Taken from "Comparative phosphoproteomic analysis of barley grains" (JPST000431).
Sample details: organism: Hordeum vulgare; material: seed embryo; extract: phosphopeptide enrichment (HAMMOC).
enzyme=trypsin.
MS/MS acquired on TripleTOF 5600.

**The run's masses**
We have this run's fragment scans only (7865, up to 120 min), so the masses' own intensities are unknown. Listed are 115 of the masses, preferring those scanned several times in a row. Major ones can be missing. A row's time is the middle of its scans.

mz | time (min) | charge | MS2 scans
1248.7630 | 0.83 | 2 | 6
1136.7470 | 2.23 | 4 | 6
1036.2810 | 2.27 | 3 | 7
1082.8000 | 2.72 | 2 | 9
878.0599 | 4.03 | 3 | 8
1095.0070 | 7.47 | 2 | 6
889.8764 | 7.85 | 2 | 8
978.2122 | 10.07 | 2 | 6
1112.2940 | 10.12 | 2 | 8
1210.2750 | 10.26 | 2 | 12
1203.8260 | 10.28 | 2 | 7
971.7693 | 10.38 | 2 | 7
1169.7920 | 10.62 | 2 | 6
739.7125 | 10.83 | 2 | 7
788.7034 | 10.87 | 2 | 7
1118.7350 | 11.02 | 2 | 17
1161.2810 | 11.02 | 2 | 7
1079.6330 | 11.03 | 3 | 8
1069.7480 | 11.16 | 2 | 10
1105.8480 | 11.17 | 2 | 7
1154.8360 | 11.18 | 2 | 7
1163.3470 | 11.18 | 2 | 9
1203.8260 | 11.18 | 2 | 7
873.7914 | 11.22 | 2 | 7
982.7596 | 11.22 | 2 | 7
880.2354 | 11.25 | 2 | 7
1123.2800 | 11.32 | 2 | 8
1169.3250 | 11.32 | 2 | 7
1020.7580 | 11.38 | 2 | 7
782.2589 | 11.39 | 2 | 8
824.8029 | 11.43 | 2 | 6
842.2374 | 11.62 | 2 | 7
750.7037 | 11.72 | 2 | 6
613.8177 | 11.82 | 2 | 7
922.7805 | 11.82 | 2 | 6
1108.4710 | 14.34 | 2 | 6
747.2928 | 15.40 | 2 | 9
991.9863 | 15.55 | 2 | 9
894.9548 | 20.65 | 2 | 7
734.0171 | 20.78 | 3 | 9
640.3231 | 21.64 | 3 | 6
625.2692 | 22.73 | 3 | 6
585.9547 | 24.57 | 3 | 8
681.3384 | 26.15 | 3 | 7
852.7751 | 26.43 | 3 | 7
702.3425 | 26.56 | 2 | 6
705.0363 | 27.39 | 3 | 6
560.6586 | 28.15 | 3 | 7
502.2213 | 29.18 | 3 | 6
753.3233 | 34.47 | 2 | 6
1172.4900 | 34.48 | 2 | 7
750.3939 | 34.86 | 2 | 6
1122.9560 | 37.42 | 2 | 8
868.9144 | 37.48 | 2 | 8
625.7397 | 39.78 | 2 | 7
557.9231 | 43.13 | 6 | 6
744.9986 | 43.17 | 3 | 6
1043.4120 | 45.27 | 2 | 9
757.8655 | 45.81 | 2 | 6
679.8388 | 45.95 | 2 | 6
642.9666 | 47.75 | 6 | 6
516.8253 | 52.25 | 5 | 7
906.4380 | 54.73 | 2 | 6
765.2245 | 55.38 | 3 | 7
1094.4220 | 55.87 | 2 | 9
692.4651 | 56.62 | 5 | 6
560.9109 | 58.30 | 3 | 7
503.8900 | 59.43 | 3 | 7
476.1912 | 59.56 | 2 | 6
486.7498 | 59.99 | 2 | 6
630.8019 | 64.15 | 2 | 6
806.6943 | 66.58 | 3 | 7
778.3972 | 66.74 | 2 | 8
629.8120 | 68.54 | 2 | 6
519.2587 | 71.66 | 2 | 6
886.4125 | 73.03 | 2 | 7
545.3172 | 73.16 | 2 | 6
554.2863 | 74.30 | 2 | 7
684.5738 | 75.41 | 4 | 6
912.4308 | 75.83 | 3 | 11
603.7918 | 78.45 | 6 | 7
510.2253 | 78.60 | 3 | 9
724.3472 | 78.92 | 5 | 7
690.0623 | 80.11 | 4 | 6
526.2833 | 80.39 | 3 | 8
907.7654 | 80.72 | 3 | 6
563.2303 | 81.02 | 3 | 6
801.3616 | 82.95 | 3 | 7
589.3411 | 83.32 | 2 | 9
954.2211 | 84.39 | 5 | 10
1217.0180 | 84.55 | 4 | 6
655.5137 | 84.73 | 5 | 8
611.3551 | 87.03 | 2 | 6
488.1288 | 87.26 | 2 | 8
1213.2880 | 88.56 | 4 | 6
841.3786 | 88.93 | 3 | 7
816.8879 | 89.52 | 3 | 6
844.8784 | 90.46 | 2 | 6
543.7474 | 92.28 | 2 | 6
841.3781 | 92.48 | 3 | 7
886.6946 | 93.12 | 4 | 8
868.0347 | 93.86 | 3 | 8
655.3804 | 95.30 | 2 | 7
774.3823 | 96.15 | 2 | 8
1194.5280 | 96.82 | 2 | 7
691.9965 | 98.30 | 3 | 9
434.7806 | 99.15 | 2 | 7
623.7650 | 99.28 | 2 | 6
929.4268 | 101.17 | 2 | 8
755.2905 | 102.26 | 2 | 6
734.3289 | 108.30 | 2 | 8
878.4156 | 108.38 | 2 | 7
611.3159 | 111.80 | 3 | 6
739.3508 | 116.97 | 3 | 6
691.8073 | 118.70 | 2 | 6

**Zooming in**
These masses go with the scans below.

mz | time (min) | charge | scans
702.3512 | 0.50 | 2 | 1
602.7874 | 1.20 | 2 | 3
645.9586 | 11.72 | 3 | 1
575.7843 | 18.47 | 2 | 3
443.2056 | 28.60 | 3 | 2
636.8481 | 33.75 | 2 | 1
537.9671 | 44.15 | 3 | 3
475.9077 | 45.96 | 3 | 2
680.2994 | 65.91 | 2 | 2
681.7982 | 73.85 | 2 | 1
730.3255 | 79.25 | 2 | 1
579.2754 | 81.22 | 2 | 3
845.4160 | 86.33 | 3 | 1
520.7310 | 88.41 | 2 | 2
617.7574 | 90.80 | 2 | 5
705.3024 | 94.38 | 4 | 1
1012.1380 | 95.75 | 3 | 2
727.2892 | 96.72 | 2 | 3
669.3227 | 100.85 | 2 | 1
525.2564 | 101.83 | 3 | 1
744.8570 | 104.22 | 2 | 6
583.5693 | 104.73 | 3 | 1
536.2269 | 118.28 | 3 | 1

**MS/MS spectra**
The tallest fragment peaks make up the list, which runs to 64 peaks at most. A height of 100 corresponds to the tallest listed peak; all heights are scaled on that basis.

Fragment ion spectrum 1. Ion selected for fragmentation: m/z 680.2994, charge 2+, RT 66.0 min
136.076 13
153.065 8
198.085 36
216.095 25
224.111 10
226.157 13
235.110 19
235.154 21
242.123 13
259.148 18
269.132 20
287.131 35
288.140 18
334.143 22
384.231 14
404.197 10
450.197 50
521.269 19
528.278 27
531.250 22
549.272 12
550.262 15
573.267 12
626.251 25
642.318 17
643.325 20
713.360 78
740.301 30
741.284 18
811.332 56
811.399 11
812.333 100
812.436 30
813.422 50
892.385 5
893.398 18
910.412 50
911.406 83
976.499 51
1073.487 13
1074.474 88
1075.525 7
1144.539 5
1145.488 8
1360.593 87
Fragment assignments: 626.251 [y6]; 740.301 [y7 +N]; 811.332 [y8 +A]; 910.412 [y9 +V]; 1073.487 [y10 +Y]; 216.095 [b3 +GSA]; 287.131 [b4 +A]; 450.197 [b5 +Y]; 549.272 [b6 +V]; 384.231 [y4-H3PO4]; 528.278 [y6-H3PO4]; 642.318 [y7-H3PO4]; 713.360 [y8-H3PO4]; 812.436 [y9-H3PO4]; 892.385 [y9-H2O]; 198.085 [b3-H2O]; 531.250 [b6-H2O]; 521.269 [a6]; 136.076 [imm. Y]
Sequences that fit:
- GSAAYVANGSAS[+79.9663]PK	0.95

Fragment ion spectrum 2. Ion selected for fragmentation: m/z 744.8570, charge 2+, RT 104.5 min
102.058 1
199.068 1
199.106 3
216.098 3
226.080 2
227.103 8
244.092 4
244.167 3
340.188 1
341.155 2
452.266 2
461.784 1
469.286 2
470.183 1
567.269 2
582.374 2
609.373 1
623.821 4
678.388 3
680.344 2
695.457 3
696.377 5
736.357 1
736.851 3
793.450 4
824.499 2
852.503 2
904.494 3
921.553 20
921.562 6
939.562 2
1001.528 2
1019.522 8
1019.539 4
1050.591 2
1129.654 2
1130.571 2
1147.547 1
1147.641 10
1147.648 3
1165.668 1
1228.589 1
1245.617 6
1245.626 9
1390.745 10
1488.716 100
Fragment assignments: 244.167 [y2 +PK]; 567.269 [y4 +RS[+79.9663]]; 680.344 [y5 +I]; 1019.522 [y8 +PEI]; 1245.626 [y10 +PE]; 244.092 [b2 +NE]; 470.183 [b4 +PE]; 469.286 [y4-H3PO4]; 582.374 [y5-H3PO4]; 695.457 [y6-H3PO4]; 824.499 [y7-H3PO4]; 921.553 [y8-H3PO4]; 1001.528 [y8-H2O]; 1050.591 [y9-H3PO4]; 1130.571 [y9-H2O]; 1147.648 [y10-H3PO4]; 1228.589 [y10-NH3]; 226.080 [b2-H2O]; 216.098 [a2]; 736.357 [precursor-NH3++]; 340.188 [int. PEI]; 609.373 [int. PEIIR]
Sequences that fit:
- NEPEPEIIRS[+79.9663]PK	0.99

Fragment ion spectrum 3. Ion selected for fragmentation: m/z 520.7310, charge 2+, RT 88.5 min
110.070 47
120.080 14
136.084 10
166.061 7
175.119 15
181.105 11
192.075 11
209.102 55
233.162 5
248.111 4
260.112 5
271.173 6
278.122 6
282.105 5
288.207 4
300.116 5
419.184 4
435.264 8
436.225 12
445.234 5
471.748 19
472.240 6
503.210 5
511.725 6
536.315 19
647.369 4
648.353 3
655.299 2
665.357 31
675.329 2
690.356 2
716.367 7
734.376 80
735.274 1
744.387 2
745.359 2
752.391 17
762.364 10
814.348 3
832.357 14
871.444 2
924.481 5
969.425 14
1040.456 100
Fragment assignments: 175.119 [y1 +R]; 288.207 [y2 +I]; 435.264 [y3 +F]; 536.315 [y4 +T]; 665.357 [y5 +E]; 832.357 [y6 +S[+79.9663]]; 969.425 [y7 +H]; 209.102 [b2 +AH]; 271.173 [y2-NH3]; 734.376 [y6-H3PO4]; 814.348 [y6-H2O]; 871.444 [y7-H3PO4]; 436.225 [y7-H3PO4++]; 278.122 [b3-H3PO4]; 181.105 [a2]; 471.748 [precursor-H3PO4++]; 511.725 [precursor-H2O++]; 1040.456 [precursor]; 110.070 [imm. H]; 120.080 [imm. F]
Sequences that fit:
- AHS[+79.9663]ETFIR	0.50
- AHS[+79.9663]ETFLR	0.50

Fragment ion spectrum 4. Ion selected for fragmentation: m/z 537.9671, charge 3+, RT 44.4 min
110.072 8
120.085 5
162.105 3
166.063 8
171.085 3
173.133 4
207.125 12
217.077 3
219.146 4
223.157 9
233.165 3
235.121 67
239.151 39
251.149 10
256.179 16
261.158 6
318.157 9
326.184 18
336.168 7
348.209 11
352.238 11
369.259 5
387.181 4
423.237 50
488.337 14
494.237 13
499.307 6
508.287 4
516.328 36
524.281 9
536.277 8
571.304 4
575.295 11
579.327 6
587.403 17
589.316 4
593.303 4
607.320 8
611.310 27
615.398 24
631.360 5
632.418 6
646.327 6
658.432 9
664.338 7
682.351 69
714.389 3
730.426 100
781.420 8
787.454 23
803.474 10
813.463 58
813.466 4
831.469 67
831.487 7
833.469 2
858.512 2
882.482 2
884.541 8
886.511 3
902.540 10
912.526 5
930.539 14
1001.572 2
Fragment assignments: 326.184 [y3 +HIG]; 423.237 [y4 +P]; 524.281 [y5 +T]; 611.310 [y6 +S]; 682.351 [y7 +A]; 781.420 [y8 +V]; 882.482 [y9 +T]; 256.179 [b2 +VR]; 369.259 [b3 +I]; 516.328 [b4 +F]; 615.398 [b5 +V]; 730.426 [b6 +D]; 831.469 [b7 +T]; 930.539 [b8 +V]; 1001.572 [b9 +A]; 593.303 [y6-H2O]; 664.338 [y7-H2O]; 239.151 [b2-NH3]; 352.238 [b3-NH3]; 499.307 [b4-NH3]; 813.463 [b7-H2O]; 912.526 [b8-H2O]; 488.337 [a4]; 587.403 [a5]; 803.474 [a7]; 902.540 [a8]; 223.157 [int. HI-CO]; 233.165 [int. IF-CO]; 251.149 [int. HI]; 261.158 [int. IF]; 318.157 [int. TPH-H2O]; 336.168 [int. TPH]; 110.072 [imm. H]
Sequences that fit:
- VRIFVDTVASTPHIG	0.99

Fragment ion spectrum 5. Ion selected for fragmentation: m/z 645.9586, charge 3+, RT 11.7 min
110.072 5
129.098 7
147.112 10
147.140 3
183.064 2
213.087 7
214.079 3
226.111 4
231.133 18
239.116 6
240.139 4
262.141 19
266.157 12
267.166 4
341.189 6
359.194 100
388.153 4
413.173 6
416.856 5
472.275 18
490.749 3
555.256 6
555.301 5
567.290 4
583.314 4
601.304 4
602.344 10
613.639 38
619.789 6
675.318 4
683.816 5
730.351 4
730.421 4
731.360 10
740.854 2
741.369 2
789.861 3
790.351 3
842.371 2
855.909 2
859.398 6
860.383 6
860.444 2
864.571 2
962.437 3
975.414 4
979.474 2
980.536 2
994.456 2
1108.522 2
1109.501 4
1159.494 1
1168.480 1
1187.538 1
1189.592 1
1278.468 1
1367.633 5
Fragment assignments: 147.112 [y1 +K]; 262.141 [y2 +D]; 359.194 [y3 +P]; 472.275 [y4 +I]; 730.351 [y6 +EE]; 859.398 [y7 +E]; 266.157 [b2 +KH]; 962.437 [b8]; 583.314 [y5-H2O]; 842.371 [y7-NH3]; 979.474 [b9-H3PO4]; 1108.522 [b10-H3PO4]; 683.816 [b12-H3PO4++]; 213.087 [int. PD]; 110.072 [imm. H]
Sequences that fit:
- KHTSLLS[+79.9663]DDEEEIPDK	0.45
- KHTS[+79.9663]LLSDDEEEIPDK	0.30
- KHT[+79.9663]SLLSDDEEEIPDK	0.20

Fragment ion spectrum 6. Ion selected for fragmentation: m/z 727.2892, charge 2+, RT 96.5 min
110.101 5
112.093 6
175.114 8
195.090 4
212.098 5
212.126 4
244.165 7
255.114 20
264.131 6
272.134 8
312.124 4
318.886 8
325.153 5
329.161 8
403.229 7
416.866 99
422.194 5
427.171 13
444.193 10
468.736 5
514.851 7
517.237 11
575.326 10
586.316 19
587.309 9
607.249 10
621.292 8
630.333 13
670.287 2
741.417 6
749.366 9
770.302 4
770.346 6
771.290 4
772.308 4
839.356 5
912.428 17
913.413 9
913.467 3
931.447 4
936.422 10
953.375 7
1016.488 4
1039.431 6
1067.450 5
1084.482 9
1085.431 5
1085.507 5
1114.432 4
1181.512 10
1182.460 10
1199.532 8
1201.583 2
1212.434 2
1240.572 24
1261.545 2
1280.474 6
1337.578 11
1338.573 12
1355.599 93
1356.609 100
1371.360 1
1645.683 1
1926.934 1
Fragment assignments: 403.229 [y3 +LDR]; 1182.460 [y10]; 1338.573 [y11 +R]; 272.134 [b2 +DR]; 329.161 [b3 +G]; 607.249 [b5 +DY]; 770.302 [b6 +Y]; 749.366 [y7-H3PO4]; 912.428 [y8-H3PO4]; 1084.482 [y10-H3PO4]; 1240.572 [y11-H3PO4]; 255.114 [b2-NH3]; 953.375 [b9-H3PO4]
Sequences that fit:
- DRGDYYGGS[+79.9663]LDR	0.99

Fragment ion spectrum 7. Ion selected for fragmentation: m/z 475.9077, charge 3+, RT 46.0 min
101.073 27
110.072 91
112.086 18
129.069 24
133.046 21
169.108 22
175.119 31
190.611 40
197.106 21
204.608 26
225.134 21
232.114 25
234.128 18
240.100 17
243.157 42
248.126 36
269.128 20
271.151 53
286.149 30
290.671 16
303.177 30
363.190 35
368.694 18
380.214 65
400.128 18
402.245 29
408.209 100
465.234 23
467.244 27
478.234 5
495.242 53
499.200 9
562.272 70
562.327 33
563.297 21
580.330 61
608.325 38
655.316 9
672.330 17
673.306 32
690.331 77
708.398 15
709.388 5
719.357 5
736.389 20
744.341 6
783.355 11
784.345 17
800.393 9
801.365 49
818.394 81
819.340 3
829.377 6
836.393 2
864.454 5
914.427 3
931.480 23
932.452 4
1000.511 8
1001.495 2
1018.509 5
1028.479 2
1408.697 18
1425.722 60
Fragment assignments: 175.119 [y1 +R]; 303.177 [y2 +Q]; 402.245 [y3 +V]; 562.272 [y4 +C[+57.0215]]; 690.331 [y5 +Q]; 818.394 [y6 +Q]; 931.480 [y7 +L]; 1018.509 [y8 +S]; 271.151 [b3 +RGG]; 408.209 [b4 +H]; 204.608 [b4++]; 495.242 [b5 +S]; 248.126 [b5++]; 608.325 [b6 +L]; 736.389 [b7 +Q]; 368.694 [b7++]; 286.149 [y2-NH3]; 673.306 [y5-NH3]; 801.365 [y6-NH3]; 197.106 [b2-NH3]; 719.357 [b7-NH3]; 243.157 [a3]; 380.214 [a4]; 467.244 [a5]; 580.330 [a6]; 110.072 [imm. H]; 112.086 [imm. R-NH3]
Sequences that fit:
- RGGHSLQQC[+57.0215]VQR	0.99

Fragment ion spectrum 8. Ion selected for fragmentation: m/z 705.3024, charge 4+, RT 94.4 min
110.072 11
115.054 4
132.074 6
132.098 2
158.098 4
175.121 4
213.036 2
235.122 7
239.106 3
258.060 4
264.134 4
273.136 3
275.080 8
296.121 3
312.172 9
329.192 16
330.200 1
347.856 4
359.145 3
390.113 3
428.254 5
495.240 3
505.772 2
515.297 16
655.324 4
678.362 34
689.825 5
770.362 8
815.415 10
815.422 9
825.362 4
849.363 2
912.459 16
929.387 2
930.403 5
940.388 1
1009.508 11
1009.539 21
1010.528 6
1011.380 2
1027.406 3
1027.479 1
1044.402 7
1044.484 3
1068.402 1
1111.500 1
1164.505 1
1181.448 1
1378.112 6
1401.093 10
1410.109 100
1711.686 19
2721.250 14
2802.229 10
Fragment assignments: 175.121 [y1 +R]; 329.192 [y3 +PG]; 428.254 [y4 +V]; 515.297 [y5 +S]; 678.362 [y6 +Y]; 815.415 [y7 +H]; 912.459 [y8 +P]; 1009.508 [y9 +P]; 275.080 [b2 +NC[+57.0215]]; 390.113 [b3 +D]; 929.387 [b8]; 1044.402 [b9 +D]; 312.172 [y3-NH3]; 770.362 [y14-H3PO4++]; 1027.406 [b9-NH3]; 1711.686 [b15-H3PO4]; 110.072 [imm. H]
Sequences that fit:
- NC[+57.0215]DQSRPADHTAM[+15.9949]QT[+79.9663]PPHYSVPGR	0.70
- NC[+57.0215]DQSRPADHT[+79.9663]AM[+15.9949]QTPPHYSVPGR	0.25

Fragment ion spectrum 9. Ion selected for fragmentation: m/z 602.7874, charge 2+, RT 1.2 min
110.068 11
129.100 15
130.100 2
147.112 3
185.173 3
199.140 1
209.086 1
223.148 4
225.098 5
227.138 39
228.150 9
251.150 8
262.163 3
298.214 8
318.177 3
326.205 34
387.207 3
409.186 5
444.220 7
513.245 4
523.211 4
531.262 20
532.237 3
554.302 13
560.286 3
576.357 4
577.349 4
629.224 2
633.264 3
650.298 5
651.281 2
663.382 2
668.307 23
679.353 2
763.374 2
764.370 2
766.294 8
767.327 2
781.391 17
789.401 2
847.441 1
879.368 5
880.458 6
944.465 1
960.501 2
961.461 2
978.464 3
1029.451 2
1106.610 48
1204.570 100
Fragment assignments: 147.112 [y1 +K]; 318.177 [y3 +GN]; 629.224 [y6 +SGS[+79.9663]]; 766.294 [y7 +H]; 879.368 [y8 +L]; 227.138 [b2 +[+42.0106]-AL]; 326.205 [b3 +V]; 576.357 [b5 +LH]; 663.382 [b6 +S]; 444.220 [y5-H3PO4]; 531.262 [y6-H3PO4]; 668.307 [y7-H3PO4]; 781.391 [y8-H3PO4]; 880.458 [y9-H3PO4]; 960.501 [b10-H3PO4]; 298.214 [a3]; 1204.570 [precursor]; 225.098 [int. HS]; 251.150 [int. LH]; 110.068 [imm. H]
Sequences that fit:
- [+42.0106]-ALVLHSGS[+79.9663]GNK	0.95

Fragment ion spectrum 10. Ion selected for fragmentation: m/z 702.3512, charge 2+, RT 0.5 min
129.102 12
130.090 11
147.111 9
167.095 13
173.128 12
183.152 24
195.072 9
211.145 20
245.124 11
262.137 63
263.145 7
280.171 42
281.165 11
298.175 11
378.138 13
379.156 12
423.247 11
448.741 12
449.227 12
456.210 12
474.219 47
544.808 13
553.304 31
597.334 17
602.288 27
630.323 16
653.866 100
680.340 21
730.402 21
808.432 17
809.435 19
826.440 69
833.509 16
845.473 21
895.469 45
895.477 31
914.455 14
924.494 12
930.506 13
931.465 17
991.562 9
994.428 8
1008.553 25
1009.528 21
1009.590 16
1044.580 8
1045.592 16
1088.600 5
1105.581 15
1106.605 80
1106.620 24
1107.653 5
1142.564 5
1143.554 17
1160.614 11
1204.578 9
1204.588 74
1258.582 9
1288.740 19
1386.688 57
Fragment assignments: 147.111 [y1 +K]; 262.137 [y2 +D]; 474.219 [y4 +PD]; 630.323 [y5 +R]; 826.440 [y7 +PV]; 602.288 [y10++ +PLS[+79.9663]]; 298.175 [b3 +LSP]; 1142.564 [b10]; 129.102 [y1-H2O]; 456.210 [y4-H2O]; 808.432 [y7-H2O]; 895.469 [y8-H3PO4]; 1008.553 [y9-H3PO4]; 1105.581 [y10-H3PO4]; 553.304 [y10-H3PO4++]; 1009.528 [b9-H2O]; 1044.580 [b10-H3PO4]; 173.128 [a2]; 378.138 [int. PLS[+79.9663]]
Sequences that fit:
- LSPLS[+79.9663]PVRPDDK	0.99

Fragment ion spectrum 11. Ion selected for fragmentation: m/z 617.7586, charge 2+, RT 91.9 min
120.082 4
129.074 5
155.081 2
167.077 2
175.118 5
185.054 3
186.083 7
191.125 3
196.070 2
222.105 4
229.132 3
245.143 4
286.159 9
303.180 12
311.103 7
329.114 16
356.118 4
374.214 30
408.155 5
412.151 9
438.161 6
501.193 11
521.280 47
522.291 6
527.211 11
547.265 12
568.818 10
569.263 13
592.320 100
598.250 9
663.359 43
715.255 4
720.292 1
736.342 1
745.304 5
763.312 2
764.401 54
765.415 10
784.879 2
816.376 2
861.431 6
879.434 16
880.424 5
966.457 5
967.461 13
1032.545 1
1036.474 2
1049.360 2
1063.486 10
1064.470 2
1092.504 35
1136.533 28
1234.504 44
Fragment assignments: 175.118 [y1 +R]; 303.180 [y3 +GA]; 374.214 [y4 +A]; 521.280 [y5 +F]; 592.320 [y6 +A]; 663.359 [y7 +A]; 764.401 [y8 +T]; 879.434 [y9 +D]; 966.457 [y10 +S]; 229.132 [y2-NH3]; 861.431 [y9-H2O]; 763.312 [b8-H3PO4]; 1234.504 [precursor]; 120.082 [imm. F]
Sequences that fit:
- TS[+79.9663]SDTAAFAGAR	0.50
- T[+79.9663]SSDTAAFAGAR	0.50

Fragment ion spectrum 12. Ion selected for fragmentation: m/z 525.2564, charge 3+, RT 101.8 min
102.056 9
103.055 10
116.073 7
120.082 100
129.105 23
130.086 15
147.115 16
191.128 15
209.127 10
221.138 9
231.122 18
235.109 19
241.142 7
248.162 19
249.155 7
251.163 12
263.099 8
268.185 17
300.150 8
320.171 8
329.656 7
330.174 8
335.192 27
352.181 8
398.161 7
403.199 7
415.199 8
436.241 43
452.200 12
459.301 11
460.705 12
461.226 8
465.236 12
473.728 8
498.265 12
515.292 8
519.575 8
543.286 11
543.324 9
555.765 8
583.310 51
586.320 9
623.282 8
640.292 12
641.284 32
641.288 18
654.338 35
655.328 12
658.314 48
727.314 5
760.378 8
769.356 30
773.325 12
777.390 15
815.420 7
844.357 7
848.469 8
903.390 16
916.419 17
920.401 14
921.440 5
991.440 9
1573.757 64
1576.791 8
Fragment assignments: 147.115 [y1 +K]; 248.162 [y2 +T]; 335.192 [y3 +S]; 436.241 [y4 +T]; 583.310 [y5 +F]; 654.338 [y6 +A]; 543.286 [b4]; 658.314 [b5 +D]; 329.656 [b5++]; 403.199 [b6++ +F]; 920.401 [b7 +D]; 460.705 [b7++]; 991.440 [b8 +A]; 130.086 [y1-NH3]; 116.073 [y2-NH3++]; 641.288 [b5-NH3]; 903.390 [b7-NH3]; 452.200 [b7-NH3++]; 515.292 [a4]; 519.575 [precursor-NH3+++]; 102.056 [imm. E]; 120.082 [imm. F]
Sequences that fit:
- KREEDFDAFTSTK	0.99

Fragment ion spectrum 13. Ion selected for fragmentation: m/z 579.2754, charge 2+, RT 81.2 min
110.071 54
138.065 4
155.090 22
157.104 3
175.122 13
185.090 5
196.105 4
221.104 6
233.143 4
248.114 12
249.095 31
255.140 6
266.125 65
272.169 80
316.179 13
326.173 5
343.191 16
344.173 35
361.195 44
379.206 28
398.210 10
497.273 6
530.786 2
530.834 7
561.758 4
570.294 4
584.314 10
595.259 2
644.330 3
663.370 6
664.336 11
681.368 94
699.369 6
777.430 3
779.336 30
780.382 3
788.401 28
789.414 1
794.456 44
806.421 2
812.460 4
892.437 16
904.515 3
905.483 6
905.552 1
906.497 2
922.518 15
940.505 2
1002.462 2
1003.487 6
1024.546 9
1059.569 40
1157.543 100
Fragment assignments: 175.122 [y1 +R]; 272.169 [y2 +P]; 595.259 [y5 +VGS[+79.9663]]; 779.336 [y7 +PS]; 892.437 [y8 +L]; 266.125 [b2 +HQ]; 379.206 [b3 +L]; 398.210 [y4-H3PO4]; 584.314 [y6-H3PO4]; 681.368 [y7-H3PO4]; 794.456 [y8-H3PO4]; 922.518 [y9-H3PO4]; 1002.462 [y9-H2O]; 248.114 [b2-H2O]; 249.095 [b2-NH3]; 361.195 [b3-H2O]; 788.401 [b8-H3PO4]; 1157.543 [precursor]; 185.090 [int. PS]; 110.071 [imm. H]
Sequences that fit:
- HQLPSVGS[+79.9663]PR	0.99

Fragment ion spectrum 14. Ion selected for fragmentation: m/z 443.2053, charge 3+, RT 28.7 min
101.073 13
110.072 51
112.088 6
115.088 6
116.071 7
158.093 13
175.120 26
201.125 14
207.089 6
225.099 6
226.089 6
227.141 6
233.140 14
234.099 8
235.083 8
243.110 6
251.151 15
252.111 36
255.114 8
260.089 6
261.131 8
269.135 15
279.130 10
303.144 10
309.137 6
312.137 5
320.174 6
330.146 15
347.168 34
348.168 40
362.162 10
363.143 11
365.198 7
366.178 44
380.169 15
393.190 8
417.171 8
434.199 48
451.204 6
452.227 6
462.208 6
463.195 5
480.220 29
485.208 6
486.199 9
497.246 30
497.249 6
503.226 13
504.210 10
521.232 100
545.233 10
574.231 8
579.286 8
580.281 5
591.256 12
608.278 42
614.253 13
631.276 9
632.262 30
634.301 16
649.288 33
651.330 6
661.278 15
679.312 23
Fragment assignments: 175.120 [y1 +R]; 347.168 [y3 +GD]; 434.199 [y4 +S]; 521.232 [y5 +S]; 649.288 [y6 +Q]; 366.178 [b3 +DLH]; 480.220 [b4 +N]; 608.278 [b5 +Q]; 679.312 [b6 +A]; 158.093 [y1-NH3]; 417.171 [y4-NH3]; 503.226 [y5-H2O]; 504.210 [y5-NH3]; 252.111 [y5-H2O++]; 631.276 [y6-H2O]; 632.262 [y6-NH3]; 348.168 [b3-H2O]; 462.208 [b4-H2O]; 463.195 [b4-NH3]; 591.256 [b5-NH3]; 201.125 [a2]; 452.227 [a4]; 580.281 [a5]; 243.110 [int. NQ]; 251.151 [int. LH]; 260.089 [int. SGD]; 380.169 [int. HNQ]; 451.204 [int. HNQA]; 110.072 [imm. H]; 112.088 [imm. R-NH3]
Sequences that fit:
- DLHNQAQSSGDR	0.99

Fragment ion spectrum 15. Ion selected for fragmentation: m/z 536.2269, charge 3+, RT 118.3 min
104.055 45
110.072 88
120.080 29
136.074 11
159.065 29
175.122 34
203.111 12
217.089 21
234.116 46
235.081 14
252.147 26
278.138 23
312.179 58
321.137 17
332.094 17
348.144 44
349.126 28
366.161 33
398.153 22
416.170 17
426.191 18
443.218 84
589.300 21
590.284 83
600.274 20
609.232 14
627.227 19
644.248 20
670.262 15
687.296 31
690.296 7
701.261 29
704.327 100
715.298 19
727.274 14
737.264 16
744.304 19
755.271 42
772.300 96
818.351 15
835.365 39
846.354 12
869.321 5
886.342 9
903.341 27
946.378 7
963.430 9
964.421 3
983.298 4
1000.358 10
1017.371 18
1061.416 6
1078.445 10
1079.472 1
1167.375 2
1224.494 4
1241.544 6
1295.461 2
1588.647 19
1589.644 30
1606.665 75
Fragment assignments: 175.122 [y1 +R]; 312.179 [y2 +H]; 443.218 [y3 +M]; 590.284 [y4 +F]; 704.327 [y5 +N]; 835.365 [y6 +M]; 963.430 [y8 +GA]; 1078.445 [y9 +D]; 644.248 [b5]; 701.261 [b6 +G]; 772.300 [b7 +A]; 903.341 [b8 +M]; 1017.371 [b9 +N]; 426.191 [y3-NH3]; 687.296 [y5-NH3]; 818.351 [y6-NH3]; 1061.416 [y9-NH3]; 1224.494 [y10-NH3]; 348.144 [b3-H2O]; 349.126 [b3-NH3]; 627.227 [b5-NH3]; 755.271 [b7-NH3]; 1000.358 [b9-NH3]; 744.304 [a7]; 1606.665 [precursor]; 104.055 [imm. M]; 110.072 [imm. H]; 120.080 [imm. F]; 136.074 [imm. Y]
Sequences that fit:
- NNHYDGAMNFMHR	0.99

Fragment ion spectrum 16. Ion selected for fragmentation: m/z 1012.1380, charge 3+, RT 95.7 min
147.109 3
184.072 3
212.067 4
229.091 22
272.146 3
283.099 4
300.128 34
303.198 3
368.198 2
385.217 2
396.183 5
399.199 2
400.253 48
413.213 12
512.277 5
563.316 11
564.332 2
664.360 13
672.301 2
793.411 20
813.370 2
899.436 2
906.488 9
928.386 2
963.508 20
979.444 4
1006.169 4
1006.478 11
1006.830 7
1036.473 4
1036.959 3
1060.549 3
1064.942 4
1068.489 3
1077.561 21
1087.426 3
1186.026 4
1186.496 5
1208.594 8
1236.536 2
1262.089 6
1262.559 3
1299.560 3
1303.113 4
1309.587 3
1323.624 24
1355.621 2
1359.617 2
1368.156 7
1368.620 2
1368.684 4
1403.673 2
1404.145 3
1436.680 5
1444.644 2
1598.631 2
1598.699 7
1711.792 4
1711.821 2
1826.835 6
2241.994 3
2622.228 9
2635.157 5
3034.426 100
Fragment assignments: 303.198 [y3 +GVK]; 400.253 [y4 +P]; 563.316 [y5 +Y]; 664.360 [y6 +T]; 793.411 [y7 +E]; 906.488 [y8 +L]; 963.508 [y9 +G]; 1077.561 [y10 +N]; 1208.594 [y11 +M]; 1323.624 [y12 +D]; 1068.489 [y19++]; 1262.089 [y22++ +C[+57.0215]NI]; 2622.228 [y23 +V]; 1368.156 [y24++ +I]; 1403.673 [y25++ +A]; 229.091 [b2 +NN]; 300.128 [b3 +A]; 413.213 [b4 +I]; 512.277 [b5 +V]; 672.301 [b6 +C[+57.0215]]; 899.436 [b8 +NI]; 1355.621 [b12]; 1598.699 [b14 +NE]; 1711.792 [b15 +I]; 1826.835 [b16 +D]; 979.444 [b17++ +M]; 1064.942 [b19++ +NG]; 2241.994 [b20 +L]; 1186.026 [b21++ +E]; 1236.536 [b22++ +T]; 2635.157 [b23 +Y]; 1444.644 [b26++ +PGV]; 1060.549 [y10-NH3]; 1303.113 [y23-NH3++]; 1359.617 [y24-NH3++]; 212.067 [b2-NH3]; 283.099 [b3-NH3]; 396.183 [b4-NH3]; 1309.587 [b23-NH3++]; 385.217 [a4]; 1006.478 [precursor-NH3+++]
Sequences that fit:
- NNAIVC[+57.0215]NIGHFDNEIDMNGLETYPGVK	0.99

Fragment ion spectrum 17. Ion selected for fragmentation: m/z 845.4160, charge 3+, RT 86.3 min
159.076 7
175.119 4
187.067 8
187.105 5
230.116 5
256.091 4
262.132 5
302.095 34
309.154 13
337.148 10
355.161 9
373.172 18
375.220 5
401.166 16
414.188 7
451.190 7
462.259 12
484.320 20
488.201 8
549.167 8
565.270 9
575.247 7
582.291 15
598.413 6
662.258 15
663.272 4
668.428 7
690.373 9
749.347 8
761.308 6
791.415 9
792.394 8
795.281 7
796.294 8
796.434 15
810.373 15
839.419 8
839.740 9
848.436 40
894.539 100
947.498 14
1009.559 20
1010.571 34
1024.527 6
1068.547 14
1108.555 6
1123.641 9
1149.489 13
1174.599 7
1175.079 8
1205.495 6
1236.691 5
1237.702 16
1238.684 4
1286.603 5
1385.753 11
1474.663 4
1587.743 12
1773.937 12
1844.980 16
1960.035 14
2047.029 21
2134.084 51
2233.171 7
Fragment assignments: 375.220 [y3 +IDK]; 462.259 [y4 +S]; 690.373 [y6 +VE]; 791.415 [y7 +T]; 848.436 [y8 +G]; 947.498 [y9 +V]; 1385.753 [y13]; 1773.937 [y16 +MTR]; 1844.980 [y17 +A]; 1960.035 [y18 +D]; 2047.029 [y19 +S]; 2134.084 [y20 +S]; 2233.171 [y21 +V]; 1174.599 [y22++ +D]; 302.095 [b3 +DAD]; 401.166 [b4 +V]; 488.201 [b5 +S]; 761.308 [b8 +SDA]; 1149.489 [b11 +MTR]; 575.247 [b11++]; 1474.663 [b14 +PVE]; 1587.743 [b15 +L]; 1108.555 [y21-NH3++]; 159.076 [a2]; 373.172 [a4]; 839.419 [precursor-H2O+++]; 839.740 [precursor-NH3+++]
Sequences that fit:
- DADVSSDAMTRPVELVGTVESIDK	0.99

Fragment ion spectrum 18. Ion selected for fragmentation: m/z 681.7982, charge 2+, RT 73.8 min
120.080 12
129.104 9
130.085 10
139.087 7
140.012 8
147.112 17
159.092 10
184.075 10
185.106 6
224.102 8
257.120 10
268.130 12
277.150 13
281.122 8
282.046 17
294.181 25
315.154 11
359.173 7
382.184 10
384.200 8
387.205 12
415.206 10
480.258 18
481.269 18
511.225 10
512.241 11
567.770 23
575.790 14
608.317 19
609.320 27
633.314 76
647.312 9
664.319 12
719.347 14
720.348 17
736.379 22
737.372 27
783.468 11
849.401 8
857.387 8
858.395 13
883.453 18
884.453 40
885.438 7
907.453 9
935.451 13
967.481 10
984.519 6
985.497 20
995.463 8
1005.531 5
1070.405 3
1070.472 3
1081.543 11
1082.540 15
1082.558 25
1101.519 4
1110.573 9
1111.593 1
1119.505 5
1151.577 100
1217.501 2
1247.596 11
Fragment assignments: 147.112 [y1 +K]; 294.181 [y2 +F]; 480.258 [y3 +W]; 608.317 [y5 +GA]; 736.379 [y6 +Q]; 883.453 [y7 +F]; 1081.543 [y9 +PT]; 282.046 [b3 +GGS[+79.9663]]; 129.104 [y1-H2O]; 130.085 [y1-NH3]; 277.150 [y2-NH3]; 719.347 [y6-NH3]; 575.790 [y10-H3PO4++]; 184.075 [b3-H3PO4]; 281.122 [b4-H3PO4]; 120.080 [imm. F]; 159.092 [imm. W]; 1082.540 [y9 isotope]
Sequences that fit:
- GGS[+79.9663]PTFQGAWFK	0.99

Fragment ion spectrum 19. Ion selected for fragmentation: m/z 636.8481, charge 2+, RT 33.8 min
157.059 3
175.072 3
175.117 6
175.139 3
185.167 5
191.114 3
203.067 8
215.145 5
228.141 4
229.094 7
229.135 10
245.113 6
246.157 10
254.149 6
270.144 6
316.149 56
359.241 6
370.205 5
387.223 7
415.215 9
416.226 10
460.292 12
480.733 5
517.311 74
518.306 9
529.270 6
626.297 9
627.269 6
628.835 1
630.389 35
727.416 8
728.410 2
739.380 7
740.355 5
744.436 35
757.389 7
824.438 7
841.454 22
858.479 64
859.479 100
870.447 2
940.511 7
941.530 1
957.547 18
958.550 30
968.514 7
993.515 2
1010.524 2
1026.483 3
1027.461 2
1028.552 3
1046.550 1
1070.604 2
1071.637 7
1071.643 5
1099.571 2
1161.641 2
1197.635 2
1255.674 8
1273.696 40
Fragment assignments: 175.117 [y1 +R]; 246.157 [y2 +A]; 359.241 [y3 +I]; 460.292 [y4 +T]; 517.311 [y5 +G]; 630.389 [y6 +L]; 744.436 [y7 +N]; 858.479 [y8 +N]; 957.547 [y9 +V]; 203.067 [b2 +SD]; 316.149 [b3 +L]; 415.215 [b4 +V]; 529.270 [b5 +N]; 727.416 [y7-NH3]; 841.454 [y8-NH3]; 940.511 [y9-NH3]; 1010.524 [b10-NH3]; 175.072 [a2]; 387.223 [a4]; 229.094 [int. NN]
Sequences that fit:
- SDLVNNLGTIAR	0.99

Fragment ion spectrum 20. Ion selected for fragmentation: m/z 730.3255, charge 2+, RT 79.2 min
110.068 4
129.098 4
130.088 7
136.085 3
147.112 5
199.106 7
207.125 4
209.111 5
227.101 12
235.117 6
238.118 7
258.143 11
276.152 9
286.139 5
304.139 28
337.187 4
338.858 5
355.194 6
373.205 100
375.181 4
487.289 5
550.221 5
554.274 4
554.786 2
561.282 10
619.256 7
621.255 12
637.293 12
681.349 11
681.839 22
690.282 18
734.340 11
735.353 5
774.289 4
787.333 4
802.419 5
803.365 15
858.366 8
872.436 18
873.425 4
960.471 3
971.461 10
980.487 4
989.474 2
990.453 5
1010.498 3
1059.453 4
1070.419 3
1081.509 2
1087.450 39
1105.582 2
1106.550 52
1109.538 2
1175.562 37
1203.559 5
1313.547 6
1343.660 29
Fragment assignments: 147.112 [y1 +K]; 276.152 [y2 +E]; 373.205 [y3 +P]; 872.436 [y8]; 1106.550 [y10 +PH]; 774.289 [b7]; 1087.450 [b10 +EAI]; 1313.547 [b12 +PE]; 130.088 [y1-NH3]; 258.143 [y2-H2O]; 355.194 [y3-H2O]; 1175.562 [y11-H3PO4]; 561.282 [b6-H3PO4]; 989.474 [b10-H3PO4]; 1059.453 [a10]; 681.349 [precursor-H3PO4++]; 199.106 [int. PE-CO]; 207.125 [int. PH-CO]; 227.101 [int. PE]; 235.117 [int. PH]; 110.068 [imm. H]
Sequences that fit:
- VSS[+79.9663]PHADEAIPEK	0.75
- VS[+79.9663]SPHADEAIPEK	0.25

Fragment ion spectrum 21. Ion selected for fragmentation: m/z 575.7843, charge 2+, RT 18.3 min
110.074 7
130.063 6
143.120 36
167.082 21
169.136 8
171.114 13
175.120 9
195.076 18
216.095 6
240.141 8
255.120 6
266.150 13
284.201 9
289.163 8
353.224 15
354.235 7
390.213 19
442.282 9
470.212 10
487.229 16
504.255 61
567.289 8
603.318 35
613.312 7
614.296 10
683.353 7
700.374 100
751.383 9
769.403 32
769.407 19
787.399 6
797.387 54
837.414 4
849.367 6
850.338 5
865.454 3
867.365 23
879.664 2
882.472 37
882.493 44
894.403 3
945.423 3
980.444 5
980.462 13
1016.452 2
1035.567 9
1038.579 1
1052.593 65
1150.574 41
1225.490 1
Fragment assignments: 175.120 [y1 +R]; 289.163 [y2 +N]; 390.213 [y3 +T]; 504.255 [y4 +N]; 603.318 [y5 +V]; 700.374 [y6 +P]; 867.365 [y7 +S[+79.9663]]; 980.462 [y8 +L]; 171.114 [b2 +GL]; 284.201 [b3 +L]; 487.229 [y4-NH3]; 683.353 [y6-NH3]; 769.403 [y7-H3PO4]; 849.367 [y7-H2O]; 850.338 [y7-NH3]; 882.472 [y8-H3PO4]; 353.224 [b4-H3PO4]; 143.120 [a2]; 1150.574 [precursor]
Sequences that fit:
- GLLS[+79.9663]PVNTNR	0.99

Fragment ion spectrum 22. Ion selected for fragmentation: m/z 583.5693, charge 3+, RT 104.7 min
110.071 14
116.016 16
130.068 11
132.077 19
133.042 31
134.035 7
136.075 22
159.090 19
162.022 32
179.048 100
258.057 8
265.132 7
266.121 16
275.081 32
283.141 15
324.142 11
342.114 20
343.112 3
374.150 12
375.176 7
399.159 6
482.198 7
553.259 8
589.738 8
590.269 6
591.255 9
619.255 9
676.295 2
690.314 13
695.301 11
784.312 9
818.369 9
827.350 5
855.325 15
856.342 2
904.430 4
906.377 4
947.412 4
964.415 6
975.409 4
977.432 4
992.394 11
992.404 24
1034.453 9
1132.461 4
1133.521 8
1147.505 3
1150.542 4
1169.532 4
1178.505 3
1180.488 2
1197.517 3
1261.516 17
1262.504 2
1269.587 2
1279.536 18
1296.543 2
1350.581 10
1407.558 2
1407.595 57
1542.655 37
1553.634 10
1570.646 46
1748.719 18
Fragment assignments: 179.048 [y1 +C[+57.0215]]; 342.114 [y2 +Y]; 275.081 [b2 +NC[+57.0215]]; 374.150 [b3 +V]; 784.312 [b7]; 855.325 [b8 +A]; 992.404 [b9 +H]; 589.738 [b10++ +W]; 1279.536 [b11 +T]; 1350.581 [b12 +A]; 1407.595 [b13 +G]; 1570.646 [b14 +Y]; 258.057 [b2-NH3]; 1261.516 [b11-H2O]; 1262.504 [b11-NH3]; 695.301 [b13-H2O++]; 1553.634 [b14-NH3]; 827.350 [a8]; 1542.655 [a14]; 110.071 [imm. H]; 133.042 [imm. C(cam)]; 136.075 [imm. Y]; 159.090 [imm. W]
Sequences that fit:
- NC[+57.0215]VSEHGAHWTAGYC[+57.0215]	0.99

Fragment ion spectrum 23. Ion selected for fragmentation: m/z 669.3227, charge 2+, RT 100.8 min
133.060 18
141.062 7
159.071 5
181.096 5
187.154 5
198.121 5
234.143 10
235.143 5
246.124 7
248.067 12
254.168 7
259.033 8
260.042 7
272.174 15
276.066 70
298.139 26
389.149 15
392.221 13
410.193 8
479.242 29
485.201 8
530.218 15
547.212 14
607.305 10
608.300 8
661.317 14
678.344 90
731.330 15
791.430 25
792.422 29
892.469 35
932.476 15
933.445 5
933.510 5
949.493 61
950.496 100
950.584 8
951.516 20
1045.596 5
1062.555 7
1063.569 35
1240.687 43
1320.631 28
Fragment assignments: 234.143 [y2 +SK]; 392.221 [y4 +GT]; 479.242 [y5 +S]; 607.305 [y6 +Q]; 678.344 [y7 +A]; 791.430 [y8 +I]; 892.469 [y9 +T]; 949.493 [y10 +G]; 276.066 [b2 +DC[+57.0215]]; 389.149 [b3 +L]; 547.212 [b5 +GT]; 731.330 [b7 +IA]; 661.317 [y7-NH3]; 932.476 [y10-NH3]; 248.067 [a2]
Sequences that fit:
- DC[+57.0215]LGTIAQSGTSK	0.99

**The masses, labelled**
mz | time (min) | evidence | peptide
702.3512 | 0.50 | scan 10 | LSPLS[+79.9663]PVRPDDK
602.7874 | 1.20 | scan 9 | [+42.0106]-ALVLHSGS[+79.9663]GNK
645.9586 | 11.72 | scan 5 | KHTSLLS[+79.9663]DDEEEIPDK (site uncertain)
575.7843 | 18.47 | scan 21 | GLLS[+79.9663]PVNTNR
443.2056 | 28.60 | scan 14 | DLHNQAQSSGDR
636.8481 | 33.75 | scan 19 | SDLVNNLGTIAR
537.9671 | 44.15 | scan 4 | VRIFVDTVASTPHIG
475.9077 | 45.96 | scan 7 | RGGHSLQQC[+57.0215]VQR
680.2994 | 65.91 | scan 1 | GSAAYVANGSAS[+79.9663]PK
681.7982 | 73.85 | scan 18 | GGS[+79.9663]PTFQGAWFK
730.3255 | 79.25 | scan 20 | VSS[+79.9663]PHADEAIPEK (site uncertain)
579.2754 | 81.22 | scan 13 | HQLPSVGS[+79.9663]PR
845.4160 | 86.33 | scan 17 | DADVSSDAMTRPVELVGTVESIDK
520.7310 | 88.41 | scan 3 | AHS[+79.9663]ETFIR (I or L uncertain)
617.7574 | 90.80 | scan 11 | TS[+79.9663]SDTAAFAGAR (site uncertain)
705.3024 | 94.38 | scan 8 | NC[+57.0215]DQSRPADHTAM[+15.9949]QT[+79.9663]PPHYSVPGR (site uncertain)
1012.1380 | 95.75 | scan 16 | NNAIVC[+57.0215]NIGHFDNEIDMNGLETYPGVK
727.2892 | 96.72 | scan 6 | DRGDYYGGS[+79.9663]LDR
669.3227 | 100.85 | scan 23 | DC[+57.0215]LGTIAQSGTSK
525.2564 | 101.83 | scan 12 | KREEDFDAFTSTK
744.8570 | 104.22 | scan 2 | NEPEPEIIRS[+79.9663]PK
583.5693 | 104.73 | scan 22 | NC[+57.0215]VSEHGAHWTAGYC[+57.0215]
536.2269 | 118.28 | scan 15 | NNHYDGAMNFMHR